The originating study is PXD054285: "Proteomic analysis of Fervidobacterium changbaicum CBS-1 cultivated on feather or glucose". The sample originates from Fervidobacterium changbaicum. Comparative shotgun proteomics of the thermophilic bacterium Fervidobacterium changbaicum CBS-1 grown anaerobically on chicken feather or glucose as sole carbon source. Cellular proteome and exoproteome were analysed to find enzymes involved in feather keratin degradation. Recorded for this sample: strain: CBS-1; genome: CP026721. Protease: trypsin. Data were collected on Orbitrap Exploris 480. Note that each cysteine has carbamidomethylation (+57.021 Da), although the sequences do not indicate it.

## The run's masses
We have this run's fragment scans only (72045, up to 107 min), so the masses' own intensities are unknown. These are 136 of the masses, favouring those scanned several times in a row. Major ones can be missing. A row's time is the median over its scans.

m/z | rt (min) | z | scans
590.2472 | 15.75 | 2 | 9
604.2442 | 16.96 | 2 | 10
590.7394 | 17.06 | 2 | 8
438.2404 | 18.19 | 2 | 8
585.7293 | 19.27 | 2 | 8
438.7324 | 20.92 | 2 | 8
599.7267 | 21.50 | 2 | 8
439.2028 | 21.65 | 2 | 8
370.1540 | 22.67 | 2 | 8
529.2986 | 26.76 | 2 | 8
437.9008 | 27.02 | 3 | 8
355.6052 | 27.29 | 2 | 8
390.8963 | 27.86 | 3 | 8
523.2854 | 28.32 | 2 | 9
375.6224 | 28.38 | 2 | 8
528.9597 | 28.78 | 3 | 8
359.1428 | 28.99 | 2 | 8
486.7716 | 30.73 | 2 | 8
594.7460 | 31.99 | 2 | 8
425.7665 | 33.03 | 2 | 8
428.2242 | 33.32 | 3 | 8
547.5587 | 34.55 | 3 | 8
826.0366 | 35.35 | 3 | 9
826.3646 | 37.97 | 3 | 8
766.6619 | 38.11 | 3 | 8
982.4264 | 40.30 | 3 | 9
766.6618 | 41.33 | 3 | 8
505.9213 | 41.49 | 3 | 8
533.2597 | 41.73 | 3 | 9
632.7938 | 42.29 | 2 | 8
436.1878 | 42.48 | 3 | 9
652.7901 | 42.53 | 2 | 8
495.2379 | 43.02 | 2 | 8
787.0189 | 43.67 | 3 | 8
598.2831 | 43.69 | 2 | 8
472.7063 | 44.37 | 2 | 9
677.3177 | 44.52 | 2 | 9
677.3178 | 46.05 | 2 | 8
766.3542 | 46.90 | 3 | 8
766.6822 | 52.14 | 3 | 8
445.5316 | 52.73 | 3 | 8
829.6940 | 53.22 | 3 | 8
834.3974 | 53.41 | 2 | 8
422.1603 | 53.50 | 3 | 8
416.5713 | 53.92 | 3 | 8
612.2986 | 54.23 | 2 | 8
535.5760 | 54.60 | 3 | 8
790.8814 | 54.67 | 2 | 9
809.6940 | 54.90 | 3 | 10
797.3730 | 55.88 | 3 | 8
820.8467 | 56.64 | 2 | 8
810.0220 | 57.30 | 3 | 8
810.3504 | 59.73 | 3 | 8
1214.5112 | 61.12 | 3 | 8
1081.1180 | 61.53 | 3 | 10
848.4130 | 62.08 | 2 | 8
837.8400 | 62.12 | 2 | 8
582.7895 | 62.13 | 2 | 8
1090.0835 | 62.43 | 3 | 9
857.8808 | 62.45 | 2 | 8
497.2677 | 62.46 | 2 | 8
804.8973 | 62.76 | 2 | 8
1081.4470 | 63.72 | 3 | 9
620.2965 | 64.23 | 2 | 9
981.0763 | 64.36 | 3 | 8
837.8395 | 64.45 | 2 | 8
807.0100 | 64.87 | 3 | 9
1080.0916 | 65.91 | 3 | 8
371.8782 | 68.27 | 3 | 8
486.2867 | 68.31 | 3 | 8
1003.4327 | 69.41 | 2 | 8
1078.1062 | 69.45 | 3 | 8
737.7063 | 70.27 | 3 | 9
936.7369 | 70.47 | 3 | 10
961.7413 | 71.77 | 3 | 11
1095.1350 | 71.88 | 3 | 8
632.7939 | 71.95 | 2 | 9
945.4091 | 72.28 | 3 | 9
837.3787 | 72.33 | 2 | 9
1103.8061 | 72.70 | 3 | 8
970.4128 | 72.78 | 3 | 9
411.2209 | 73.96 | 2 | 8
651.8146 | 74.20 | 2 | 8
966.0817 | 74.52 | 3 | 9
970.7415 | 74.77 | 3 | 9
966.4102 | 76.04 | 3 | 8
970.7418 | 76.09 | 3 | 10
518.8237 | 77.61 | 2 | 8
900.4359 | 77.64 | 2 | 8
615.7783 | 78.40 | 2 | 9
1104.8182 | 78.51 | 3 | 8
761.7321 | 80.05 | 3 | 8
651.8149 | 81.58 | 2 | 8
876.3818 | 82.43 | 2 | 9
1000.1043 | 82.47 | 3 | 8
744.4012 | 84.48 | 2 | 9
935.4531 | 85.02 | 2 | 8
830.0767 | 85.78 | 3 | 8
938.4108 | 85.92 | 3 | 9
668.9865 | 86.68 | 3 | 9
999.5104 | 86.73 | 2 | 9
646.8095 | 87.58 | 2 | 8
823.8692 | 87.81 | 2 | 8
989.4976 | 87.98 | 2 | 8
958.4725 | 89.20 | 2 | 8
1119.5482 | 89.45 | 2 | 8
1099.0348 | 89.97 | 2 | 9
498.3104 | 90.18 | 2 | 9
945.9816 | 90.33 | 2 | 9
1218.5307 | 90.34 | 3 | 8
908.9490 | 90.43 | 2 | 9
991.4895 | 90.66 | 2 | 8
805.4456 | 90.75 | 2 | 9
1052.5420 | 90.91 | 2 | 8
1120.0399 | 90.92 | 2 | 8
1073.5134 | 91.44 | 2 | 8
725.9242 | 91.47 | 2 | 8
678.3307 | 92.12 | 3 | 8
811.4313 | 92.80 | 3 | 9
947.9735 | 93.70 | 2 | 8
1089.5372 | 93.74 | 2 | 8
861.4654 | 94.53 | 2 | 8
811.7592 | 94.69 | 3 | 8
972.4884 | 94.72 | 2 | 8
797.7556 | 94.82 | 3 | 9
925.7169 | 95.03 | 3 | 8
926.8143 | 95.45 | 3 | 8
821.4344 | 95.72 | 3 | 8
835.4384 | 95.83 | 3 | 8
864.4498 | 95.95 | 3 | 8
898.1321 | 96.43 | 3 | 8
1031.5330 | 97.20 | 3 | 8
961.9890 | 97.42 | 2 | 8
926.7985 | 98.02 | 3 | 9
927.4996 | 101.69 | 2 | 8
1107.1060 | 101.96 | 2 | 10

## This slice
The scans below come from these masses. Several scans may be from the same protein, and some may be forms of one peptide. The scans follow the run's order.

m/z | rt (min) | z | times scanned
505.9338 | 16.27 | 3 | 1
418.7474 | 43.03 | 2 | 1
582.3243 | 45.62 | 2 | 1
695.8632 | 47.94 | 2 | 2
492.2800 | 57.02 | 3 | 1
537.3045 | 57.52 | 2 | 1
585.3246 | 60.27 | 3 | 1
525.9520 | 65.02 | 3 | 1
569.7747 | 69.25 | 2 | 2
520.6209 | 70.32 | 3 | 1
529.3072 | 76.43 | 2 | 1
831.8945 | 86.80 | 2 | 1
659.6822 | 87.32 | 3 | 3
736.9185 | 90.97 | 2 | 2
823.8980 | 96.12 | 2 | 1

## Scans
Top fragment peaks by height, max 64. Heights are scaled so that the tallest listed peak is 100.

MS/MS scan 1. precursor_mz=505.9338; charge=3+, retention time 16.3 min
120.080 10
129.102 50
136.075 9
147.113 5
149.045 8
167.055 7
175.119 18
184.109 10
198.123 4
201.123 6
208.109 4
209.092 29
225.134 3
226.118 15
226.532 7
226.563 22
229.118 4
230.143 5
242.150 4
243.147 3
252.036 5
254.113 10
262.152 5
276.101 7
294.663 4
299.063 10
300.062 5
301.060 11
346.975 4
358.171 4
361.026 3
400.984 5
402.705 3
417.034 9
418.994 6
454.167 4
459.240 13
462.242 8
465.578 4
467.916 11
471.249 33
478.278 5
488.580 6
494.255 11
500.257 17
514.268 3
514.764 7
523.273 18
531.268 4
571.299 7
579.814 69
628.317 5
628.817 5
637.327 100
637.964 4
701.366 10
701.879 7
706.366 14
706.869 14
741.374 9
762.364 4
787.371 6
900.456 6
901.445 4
Peak annotations: 175.119 y1, 201.123 LS internal, 225.134 b2-H2O, 226.118 b2-NH3, 229.118 DL internal, 230.143 y3 2+, 242.150 LQ internal, 243.147 b2, 294.663 y4 2+, 358.171 b3, 402.705 y6 2+, 459.240 y7 2+, 467.916 y11 3+, 500.257 prec-NH3 3+, 514.268 y8-H2O 2+, 514.764 y8-NH3 2+, 523.273 y8 2+, 571.299 y4-NH3, 579.814 y9 2+, 628.317 y10-H2O 2+, 628.817 y10-NH3 2+, 637.327 y10 2+, 787.371 y6-NH3, 900.456 y7-NH3
Sequences that fit:
#1 NKDLQLSEEQRR - secure, 99%

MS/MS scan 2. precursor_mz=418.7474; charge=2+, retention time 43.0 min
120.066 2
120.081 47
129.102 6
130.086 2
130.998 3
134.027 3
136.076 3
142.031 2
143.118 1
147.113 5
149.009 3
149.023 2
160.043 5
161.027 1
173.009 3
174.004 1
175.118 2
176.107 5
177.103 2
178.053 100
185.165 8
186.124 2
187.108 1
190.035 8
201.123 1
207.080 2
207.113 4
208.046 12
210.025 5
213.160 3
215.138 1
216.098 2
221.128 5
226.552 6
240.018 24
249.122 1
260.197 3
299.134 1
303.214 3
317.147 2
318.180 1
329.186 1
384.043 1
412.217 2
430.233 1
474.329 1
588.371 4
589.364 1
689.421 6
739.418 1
Peak annotations: 120.081 immonium F, 129.102 y1-H2O, 130.086 y1-NH3, 147.113 y1, 221.128 a2, 249.122 b2, 260.197 y2, 299.134 TNT-H2O internal, 317.147 TNT internal, 474.329 y4, 588.371 y5, 689.421 y6
Sequences that fit:
#1 FTNTLLK - probable, 95%

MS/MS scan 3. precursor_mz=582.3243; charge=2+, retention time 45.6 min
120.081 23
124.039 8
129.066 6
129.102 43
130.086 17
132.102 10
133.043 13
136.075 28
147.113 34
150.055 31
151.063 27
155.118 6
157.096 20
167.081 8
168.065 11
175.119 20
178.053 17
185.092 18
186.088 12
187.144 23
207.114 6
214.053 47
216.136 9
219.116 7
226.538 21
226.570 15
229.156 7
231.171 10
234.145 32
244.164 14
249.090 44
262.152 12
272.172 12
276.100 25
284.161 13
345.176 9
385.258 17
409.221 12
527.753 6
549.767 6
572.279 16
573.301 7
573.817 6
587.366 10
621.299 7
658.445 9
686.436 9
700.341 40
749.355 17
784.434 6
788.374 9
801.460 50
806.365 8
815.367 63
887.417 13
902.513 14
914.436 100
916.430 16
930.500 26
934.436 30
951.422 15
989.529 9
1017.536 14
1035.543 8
Peak annotations: 120.081 immonium F, 129.102 y1-H2O, 130.086 y1-NH3, 147.113 y1, 216.136 y2-H2O, 234.145 y2, 345.176 y3-H2O, 587.366 b5, 686.436 b6, 784.434 b7-NH3, 801.460 b7, 902.513 a8, 930.500 b8, 989.529 y9-H2O, 1017.536 b9
Sequences that fit:
#1 RLFLGVDESK - secure, 99%
Another precursor seems to contribute: TM[+15.9949]VDQYFSR [z=2] - 175.119 y1, 249.090 b2, 262.152 y2, 409.221 y3, 572.279 y4, 700.341 y5, 815.367 y6, 914.436 y7

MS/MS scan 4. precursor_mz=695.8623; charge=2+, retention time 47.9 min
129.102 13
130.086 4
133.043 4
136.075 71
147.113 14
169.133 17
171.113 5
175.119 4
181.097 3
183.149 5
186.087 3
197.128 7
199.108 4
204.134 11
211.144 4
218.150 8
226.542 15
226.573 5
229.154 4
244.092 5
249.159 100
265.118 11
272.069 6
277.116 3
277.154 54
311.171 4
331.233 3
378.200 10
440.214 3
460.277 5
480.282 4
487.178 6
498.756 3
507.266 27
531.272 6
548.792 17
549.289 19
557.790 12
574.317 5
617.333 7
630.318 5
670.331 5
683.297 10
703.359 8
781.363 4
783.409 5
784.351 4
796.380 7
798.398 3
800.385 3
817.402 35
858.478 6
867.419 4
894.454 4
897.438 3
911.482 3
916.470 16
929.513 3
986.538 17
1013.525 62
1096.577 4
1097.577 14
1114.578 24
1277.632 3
Peak annotations: 129.102 y1-H2O, 130.086 y1-NH3, 136.075 immonium Y, 147.113 y1, 169.133 PV-CO internal, 171.113 TP-CO internal, 181.097 TP-H2O internal, 197.128 PV internal, 199.108 TP internal, 218.150 y2, 244.092 NE internal, 249.159 a2, 265.118 YT internal, 277.154 b2, 311.171 PVN internal, 331.233 y3, 378.200 b3, 440.214 PVNE internal, 460.277 y4, 487.178 NENE internal, 498.756 y9-NH3 2+, 507.266 y9 2+, 548.792 y10-H2O 2+, 549.289 y10-H2O 2+ M+1, 557.790 y10 2+, 574.317 b5, 630.318 y11-H2O 2+, 683.297 PVNENE internal, 703.359 y6, 800.385 b7-NH3, 817.402 b7, 916.470 y8, 1013.525 y9, 1114.578 y10, 1277.632 y11
Sequences that fit:
#1 IYTPVNENEIAK - secure, 99%

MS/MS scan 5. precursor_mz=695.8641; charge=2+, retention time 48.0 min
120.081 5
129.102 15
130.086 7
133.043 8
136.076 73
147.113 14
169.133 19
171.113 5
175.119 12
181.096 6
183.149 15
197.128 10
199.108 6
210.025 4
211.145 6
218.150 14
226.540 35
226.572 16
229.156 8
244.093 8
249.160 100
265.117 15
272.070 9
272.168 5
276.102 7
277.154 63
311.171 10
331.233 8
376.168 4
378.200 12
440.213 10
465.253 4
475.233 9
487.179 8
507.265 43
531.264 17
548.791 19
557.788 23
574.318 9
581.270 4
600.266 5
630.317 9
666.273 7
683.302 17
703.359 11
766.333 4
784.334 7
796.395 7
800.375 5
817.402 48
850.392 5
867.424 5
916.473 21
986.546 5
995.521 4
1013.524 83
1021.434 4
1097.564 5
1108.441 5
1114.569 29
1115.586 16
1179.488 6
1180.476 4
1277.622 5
Same precursor as scan 4 and at about the same time. Recurring here: that scan's y3, y6, y8, y9, y9 2+, y10, y10 2+ and y11.
Peak annotations: 129.102 y1-H2O, 130.086 y1-NH3, 136.076 immonium Y, 147.113 y1, 169.133 PV-CO internal, 171.113 TP-CO internal, 181.096 TP-H2O internal, 197.128 PV internal, 199.108 TP internal, 218.150 y2, 244.093 NE internal, 249.160 a2, 265.117 YT internal, 277.154 b2, 311.171 PVN internal, 331.233 y3, 378.200 b3, 440.213 PVNE internal, 487.179 NENE internal, 507.265 y9 2+, 548.791 y10-H2O 2+, 557.788 y10 2+, 574.318 b5, 630.317 y11-H2O 2+, 703.359 y6, 800.375 b7-NH3, 817.402 b7, 916.473 y8, 995.521 y9-H2O, 1013.524 y9, 1114.569 y10, 1277.622 y11
Sequences that fit:
#1 IYTPVNENEIAK - secure, 99%

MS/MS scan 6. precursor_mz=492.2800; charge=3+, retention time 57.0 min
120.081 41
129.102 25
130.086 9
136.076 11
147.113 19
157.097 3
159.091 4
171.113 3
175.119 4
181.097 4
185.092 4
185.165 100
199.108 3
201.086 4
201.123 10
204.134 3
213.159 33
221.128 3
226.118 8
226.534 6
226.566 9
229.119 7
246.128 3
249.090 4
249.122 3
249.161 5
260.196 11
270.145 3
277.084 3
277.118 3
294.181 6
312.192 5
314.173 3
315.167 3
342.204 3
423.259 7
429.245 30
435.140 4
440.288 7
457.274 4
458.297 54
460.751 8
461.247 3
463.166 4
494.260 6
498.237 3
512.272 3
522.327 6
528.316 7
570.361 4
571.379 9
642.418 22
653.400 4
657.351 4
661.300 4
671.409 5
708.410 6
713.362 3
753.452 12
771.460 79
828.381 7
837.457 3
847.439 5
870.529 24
Peak annotations: 120.081 b2-H2O 2+, 129.102 y1-H2O, 130.086 y1-NH3, 147.113 y1, 204.134 y2, 315.167 y3-NH3, 429.245 y4, 457.274 b4, 528.316 y5, 570.361 b5, 653.400 b6-H2O, 657.351 y6, 671.409 b6
Sequences that fit:
#1 KQLSLTFEVPQGK - secure, 99%

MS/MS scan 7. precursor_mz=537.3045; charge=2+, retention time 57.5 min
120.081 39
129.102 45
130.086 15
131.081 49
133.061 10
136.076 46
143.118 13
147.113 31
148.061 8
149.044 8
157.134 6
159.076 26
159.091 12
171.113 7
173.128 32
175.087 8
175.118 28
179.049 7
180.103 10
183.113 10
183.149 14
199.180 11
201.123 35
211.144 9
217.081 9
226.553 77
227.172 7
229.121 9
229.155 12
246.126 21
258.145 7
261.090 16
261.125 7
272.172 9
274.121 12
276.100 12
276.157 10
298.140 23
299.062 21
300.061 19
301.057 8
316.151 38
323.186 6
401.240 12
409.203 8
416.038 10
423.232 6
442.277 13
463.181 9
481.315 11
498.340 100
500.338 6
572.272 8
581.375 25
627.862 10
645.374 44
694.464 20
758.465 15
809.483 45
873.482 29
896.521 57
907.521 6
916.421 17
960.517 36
Peak annotations: 173.128 a2, 175.118 y1, 183.113 b2-H2O, 201.123 b2, 298.140 b3-H2O, 316.151 b3, 323.186 y5 2+, 481.315 y4-NH3, 498.340 y4, 581.375 y5-CH4SO, 645.374 y5, 694.464 y6-CH4SO, 758.465 y6, 809.483 y7-CH4SO, 873.482 y7, 896.521 y8-CH4SO, 960.517 y8
Sequences that fit:
#1 LSDIM[+15.9949]PILR - secure, 99%

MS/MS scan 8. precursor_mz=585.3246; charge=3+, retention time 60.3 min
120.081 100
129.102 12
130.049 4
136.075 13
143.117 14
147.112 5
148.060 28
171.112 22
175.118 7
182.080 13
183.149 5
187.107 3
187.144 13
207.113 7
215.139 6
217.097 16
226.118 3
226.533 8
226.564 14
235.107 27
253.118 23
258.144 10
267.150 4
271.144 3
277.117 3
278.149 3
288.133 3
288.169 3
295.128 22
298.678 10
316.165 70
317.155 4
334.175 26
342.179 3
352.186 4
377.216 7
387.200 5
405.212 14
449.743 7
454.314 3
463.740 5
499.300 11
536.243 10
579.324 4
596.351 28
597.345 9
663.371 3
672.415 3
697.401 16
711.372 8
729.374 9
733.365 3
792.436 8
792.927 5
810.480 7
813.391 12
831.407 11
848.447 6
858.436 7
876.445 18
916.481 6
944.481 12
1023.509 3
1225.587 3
Peak annotations: 136.075 immonium Y, 175.118 y1, 298.678 y6 2+, 317.155 b5 2+, 463.740 b8-H2O 2+, 499.300 y5, 536.243 b4, 579.324 prec-H2O 3+, 596.351 y6, 697.401 y7, 810.480 y8, 813.391 b7-H2O, 831.407 b7, 916.481 a8, 944.481 b8
Sequences that fit:
#1 RDYTPPTLITPPAGVR - secure, 99%

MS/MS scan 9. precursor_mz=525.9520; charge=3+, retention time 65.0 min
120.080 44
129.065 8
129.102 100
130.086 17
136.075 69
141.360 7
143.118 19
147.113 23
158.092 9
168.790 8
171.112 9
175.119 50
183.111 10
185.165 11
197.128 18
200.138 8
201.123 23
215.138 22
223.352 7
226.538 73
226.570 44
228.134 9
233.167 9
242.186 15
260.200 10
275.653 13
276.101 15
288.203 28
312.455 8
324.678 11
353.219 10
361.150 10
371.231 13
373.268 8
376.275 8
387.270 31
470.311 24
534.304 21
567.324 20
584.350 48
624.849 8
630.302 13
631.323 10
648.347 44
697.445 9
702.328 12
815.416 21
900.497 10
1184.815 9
Peak annotations: 158.092 y1-NH3, 175.119 y1, 242.186 b2, 288.203 y2, 324.678 y5 2+, 353.219 b3-H2O, 371.231 b3, 387.270 y3, 470.311 y4-CH4SO, 534.304 y4, 584.350 y5-CH4SO, 631.323 y5-NH3, 648.347 y5, 815.416 b7
Sequences that fit:
#1 LKEISDELNM[+15.9949]VIR - secure, 99%

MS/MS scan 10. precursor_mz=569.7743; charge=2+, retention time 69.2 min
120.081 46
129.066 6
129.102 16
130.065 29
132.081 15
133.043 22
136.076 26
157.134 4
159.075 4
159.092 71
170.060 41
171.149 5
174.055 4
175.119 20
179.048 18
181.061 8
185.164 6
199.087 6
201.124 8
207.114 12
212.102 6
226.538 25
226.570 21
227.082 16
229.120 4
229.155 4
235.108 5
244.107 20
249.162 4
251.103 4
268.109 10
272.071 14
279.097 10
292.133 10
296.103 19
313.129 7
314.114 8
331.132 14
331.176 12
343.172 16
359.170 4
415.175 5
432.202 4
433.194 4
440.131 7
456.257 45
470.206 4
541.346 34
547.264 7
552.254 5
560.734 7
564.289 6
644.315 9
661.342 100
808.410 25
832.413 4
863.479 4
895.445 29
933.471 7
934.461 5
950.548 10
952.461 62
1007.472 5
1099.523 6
Peak annotations: 120.081 immonium F, 159.092 immonium W, 175.119 y1, 207.114 SF-CO internal, 212.102 PN internal, 235.108 SF internal, 244.107 b2, 313.129 b3-H2O, 331.176 y5 2+, 359.170 FPN internal, 547.264 y4-NH3, 564.289 y4, 644.315 y5-NH3, 661.342 y5, 808.410 y6, 895.445 y7, 934.461 y8-H2O, 952.461 y8
Sequences that fit:
#1 WGSFPNFQR - secure, 99%

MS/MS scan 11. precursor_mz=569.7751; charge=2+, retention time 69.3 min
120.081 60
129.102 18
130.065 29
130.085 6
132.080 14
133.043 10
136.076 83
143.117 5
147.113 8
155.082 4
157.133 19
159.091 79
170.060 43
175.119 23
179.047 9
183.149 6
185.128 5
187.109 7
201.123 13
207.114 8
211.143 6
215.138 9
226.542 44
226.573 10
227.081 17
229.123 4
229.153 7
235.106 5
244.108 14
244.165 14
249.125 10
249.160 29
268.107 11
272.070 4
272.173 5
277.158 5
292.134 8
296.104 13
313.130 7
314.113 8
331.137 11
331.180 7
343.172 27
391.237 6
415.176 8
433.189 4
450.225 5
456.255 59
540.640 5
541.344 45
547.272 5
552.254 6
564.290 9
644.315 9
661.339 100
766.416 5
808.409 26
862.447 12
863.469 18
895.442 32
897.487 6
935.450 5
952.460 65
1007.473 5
The same precursor as scan 10 and at about the same time. Shared peaks include that scan's b2, y1, y4, y5, y5 2+, y6, y7 and y8.
Peak annotations: 120.081 immonium F, 159.091 immonium W, 175.119 y1, 244.108 b2, 313.130 b3-H2O, 331.137 b3, 331.180 y5 2+, 547.272 y4-NH3, 564.290 y4, 644.315 y5-NH3, 661.339 y5, 808.409 y6, 895.442 y7, 935.450 y8-NH3, 952.460 y8
Sequences that fit:
#1 WGSFPNFQR - secure, 99%

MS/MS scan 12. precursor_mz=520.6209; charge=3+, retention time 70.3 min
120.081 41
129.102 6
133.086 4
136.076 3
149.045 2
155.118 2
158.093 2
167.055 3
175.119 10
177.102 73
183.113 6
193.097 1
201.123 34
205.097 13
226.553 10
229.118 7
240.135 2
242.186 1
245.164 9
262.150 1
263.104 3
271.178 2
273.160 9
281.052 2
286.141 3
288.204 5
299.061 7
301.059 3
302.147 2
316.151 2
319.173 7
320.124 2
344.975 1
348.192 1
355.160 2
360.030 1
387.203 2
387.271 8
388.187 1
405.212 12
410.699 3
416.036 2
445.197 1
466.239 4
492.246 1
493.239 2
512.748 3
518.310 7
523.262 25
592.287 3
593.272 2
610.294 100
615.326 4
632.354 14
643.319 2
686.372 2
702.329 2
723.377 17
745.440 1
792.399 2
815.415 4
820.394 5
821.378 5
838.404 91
Relative to scan 9, this peptide measures about 15.99 Da lighter. Recurring here: that scan's b2, b7, y1, y2 and y3. Moved by the same mass: that scan's y4 to 518.310, y5 to 632.354.
Peak annotations: 158.093 y1-NH3, 175.119 y1, 242.186 b2, 271.178 y2-NH3, 288.204 y2, 387.271 y3, 518.310 y4, 615.326 y5-NH3, 632.354 y5, 686.372 b6, 745.440 y6, 815.415 b7
Sequences that fit:
#1 LKEISDELNMVIR - probable, 90%

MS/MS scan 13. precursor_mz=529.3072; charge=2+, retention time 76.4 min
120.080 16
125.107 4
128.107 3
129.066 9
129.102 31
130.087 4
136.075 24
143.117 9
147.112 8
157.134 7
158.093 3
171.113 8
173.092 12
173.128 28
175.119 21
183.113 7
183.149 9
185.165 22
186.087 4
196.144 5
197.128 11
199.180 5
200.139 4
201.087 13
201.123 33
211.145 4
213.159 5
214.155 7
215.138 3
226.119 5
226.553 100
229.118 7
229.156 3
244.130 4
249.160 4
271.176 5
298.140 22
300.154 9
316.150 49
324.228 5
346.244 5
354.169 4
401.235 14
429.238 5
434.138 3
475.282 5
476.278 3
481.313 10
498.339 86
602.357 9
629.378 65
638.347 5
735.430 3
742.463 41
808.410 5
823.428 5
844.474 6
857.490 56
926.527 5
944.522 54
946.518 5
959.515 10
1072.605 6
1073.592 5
Against scan 7, the neutral mass is about 15.99 Da lighter. Recurring here: scan 7's b2, b3, y1 and y4. Shifted by that mass: scan 7's y5 to 629.378, y6 to 742.463, y7 to 857.490, y8 to 944.522.
Peak annotations: 158.093 y1-NH3, 173.128 a2, 175.119 y1, 183.113 b2-H2O, 183.149 PI-CO internal, 201.123 b2, 211.145 PI internal, 229.118 DI internal, 271.176 y2-NH3, 298.140 b3-H2O, 316.150 b3, 324.228 PIL internal, 401.235 a4, 429.238 b4, 481.313 y4-NH3, 498.339 y4, 629.378 y5, 742.463 y6, 857.490 y7, 944.522 y8
Sequences that fit:
#1 LSDIMPILR - secure, 99%

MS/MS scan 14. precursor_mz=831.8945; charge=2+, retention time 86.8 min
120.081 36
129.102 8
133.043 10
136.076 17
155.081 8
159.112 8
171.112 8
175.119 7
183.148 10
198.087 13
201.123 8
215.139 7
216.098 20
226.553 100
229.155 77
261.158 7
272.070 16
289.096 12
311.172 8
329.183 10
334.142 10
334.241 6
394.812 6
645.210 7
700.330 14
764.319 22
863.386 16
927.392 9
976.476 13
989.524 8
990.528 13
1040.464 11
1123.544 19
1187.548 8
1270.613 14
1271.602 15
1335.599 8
Peak annotations: 120.081 immonium F, 136.076 immonium Y, 175.119 y1, 198.087 b2-H2O, 216.098 b2, 311.172 b3-H2O, 329.183 b3, 700.330 y6-CH4SO, 764.319 y6, 863.386 y7-CH4SO, 927.392 y7, 976.476 y8-CH4SO, 1040.464 y8, 1123.544 y9-CH4SO, 1187.548 y9, 1270.613 y10-CH4SO
Sequences that fit:
#1 NTIFFLYPM[+15.9949]ESER - secure, 99%

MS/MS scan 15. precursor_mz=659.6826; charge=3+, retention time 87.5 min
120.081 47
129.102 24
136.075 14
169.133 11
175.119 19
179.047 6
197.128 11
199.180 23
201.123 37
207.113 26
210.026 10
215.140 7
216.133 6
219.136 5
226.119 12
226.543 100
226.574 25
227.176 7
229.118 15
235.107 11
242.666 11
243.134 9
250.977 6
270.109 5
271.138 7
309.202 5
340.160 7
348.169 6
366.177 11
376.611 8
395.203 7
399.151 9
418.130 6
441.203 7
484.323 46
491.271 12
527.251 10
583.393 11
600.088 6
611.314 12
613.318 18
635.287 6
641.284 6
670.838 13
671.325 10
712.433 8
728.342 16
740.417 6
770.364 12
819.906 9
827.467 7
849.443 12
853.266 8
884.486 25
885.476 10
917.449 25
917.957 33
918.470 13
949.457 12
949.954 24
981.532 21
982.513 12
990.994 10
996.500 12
Peak annotations: 120.081 immonium F, 136.075 immonium Y, 175.119 y1, 201.123 a2, 229.118 b2, 270.109 PGD internal, 399.151 PGDE internal, 491.271 y9 2+, 583.393 y5, 712.433 y6, 827.467 y7, 849.443 b7, 884.486 y8, 981.532 y9, 996.500 b8
Sequences that fit:
#1 DLLSKYEFPGDELPVVR - secure, 99%

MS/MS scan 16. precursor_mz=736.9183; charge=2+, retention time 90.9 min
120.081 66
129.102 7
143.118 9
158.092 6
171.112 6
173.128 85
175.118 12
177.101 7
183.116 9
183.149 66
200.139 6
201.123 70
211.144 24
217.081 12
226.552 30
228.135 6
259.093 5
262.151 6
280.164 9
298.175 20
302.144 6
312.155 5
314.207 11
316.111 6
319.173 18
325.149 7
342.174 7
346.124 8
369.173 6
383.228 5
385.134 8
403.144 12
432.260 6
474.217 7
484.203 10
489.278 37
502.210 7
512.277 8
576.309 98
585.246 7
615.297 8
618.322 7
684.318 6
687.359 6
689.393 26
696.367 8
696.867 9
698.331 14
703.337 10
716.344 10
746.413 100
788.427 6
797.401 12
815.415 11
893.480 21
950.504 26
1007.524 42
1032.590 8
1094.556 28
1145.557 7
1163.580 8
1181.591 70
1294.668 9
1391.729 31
Peak annotations: no assignments
Sequences that fit: unidentified

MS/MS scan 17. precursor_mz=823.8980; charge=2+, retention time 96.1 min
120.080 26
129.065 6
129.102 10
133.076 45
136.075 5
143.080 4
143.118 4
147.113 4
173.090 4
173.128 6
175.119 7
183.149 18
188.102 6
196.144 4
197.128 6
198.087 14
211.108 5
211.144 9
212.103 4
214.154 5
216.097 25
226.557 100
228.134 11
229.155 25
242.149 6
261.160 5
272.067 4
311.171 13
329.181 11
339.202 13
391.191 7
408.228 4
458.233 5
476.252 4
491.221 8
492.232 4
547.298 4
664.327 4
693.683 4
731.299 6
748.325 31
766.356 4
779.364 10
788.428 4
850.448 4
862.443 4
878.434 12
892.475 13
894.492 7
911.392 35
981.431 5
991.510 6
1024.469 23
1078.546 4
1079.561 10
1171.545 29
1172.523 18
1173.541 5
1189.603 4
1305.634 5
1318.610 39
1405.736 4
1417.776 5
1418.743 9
Compared with scan 14, the neutral mass is about 15.99 Da lighter. Shared peaks include scan 14's b2, b3 and y1. Moved by the same mass: scan 14's y6 to 748.325, y7 to 911.392, y8 to 1024.469, y9 to 1171.545.
Peak annotations: 120.080 immonium F, 136.075 immonium Y, 175.119 y1, 188.102 a2, 198.087 b2-H2O, 216.097 b2, 311.171 b3-H2O, 329.181 b3, 391.191 y3, 408.228 IFF internal, 458.233 b4-H2O, 476.252 b4, 731.299 y6-NH3, 748.325 y6, 911.392 y7, 1024.469 y8, 1171.545 y9, 1318.610 y10
Sequences that fit:
#1 NTIFFLYPMESER - secure, 99%

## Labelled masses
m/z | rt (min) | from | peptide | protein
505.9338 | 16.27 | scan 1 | NKDLQLSEEQRR | AAA family ATPase (A0ABX5QRX4)
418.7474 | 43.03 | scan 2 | FTNTLLK | AAA family ATPase (A0ABX5QRX4)
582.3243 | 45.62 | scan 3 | RLFLGVDESK | AAA family ATPase (A0ABX5QRX4)
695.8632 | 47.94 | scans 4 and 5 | IYTPVNENEIAK | AAA family ATPase (A0ABX5QRX4)
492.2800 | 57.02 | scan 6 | KQLSLTFEVPQGK | AAA family ATPase (A0ABX5QRX4)
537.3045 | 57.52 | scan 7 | LSDIM[+15.9949]PILR | AAA family ATPase (A0ABX5QRX4)
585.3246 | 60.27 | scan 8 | RDYTPPTLITPPAGVR | AAA family ATPase (A0ABX5QRX4)
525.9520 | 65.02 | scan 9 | LKEISDELNM[+15.9949]VIR | AAA family ATPase (A0ABX5QRX4)
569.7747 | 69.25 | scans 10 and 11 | WGSFPNFQR | AAA family ATPase (A0ABX5QRX4)
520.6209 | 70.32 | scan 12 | LKEISDELNMVIR | AAA family ATPase (A0ABX5QRX4)
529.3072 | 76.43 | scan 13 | LSDIMPILR | AAA family ATPase (A0ABX5QRX4)
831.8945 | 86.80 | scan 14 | NTIFFLYPM[+15.9949]ESER | AAA family ATPase (A0ABX5QRX4)
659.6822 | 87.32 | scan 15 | DLLSKYEFPGDELPVVR | -
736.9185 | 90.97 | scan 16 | unknown | -
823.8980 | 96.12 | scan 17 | NTIFFLYPMESER | AAA family ATPase (A0ABX5QRX4)

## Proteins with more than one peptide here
- Scans 1, 2, 3, 4, 5, 6, 7, 8, 9, 10, 11, 12, 13, 14 and 17: 10 peptides of AAA family ATPase (CBS1_05155, A0ABX5QRX4). These scans cover residues 235-246, 251-260, 309-317, 544-556, 559-565, 575-586, 592-604 and 769-806 of its 849 residues.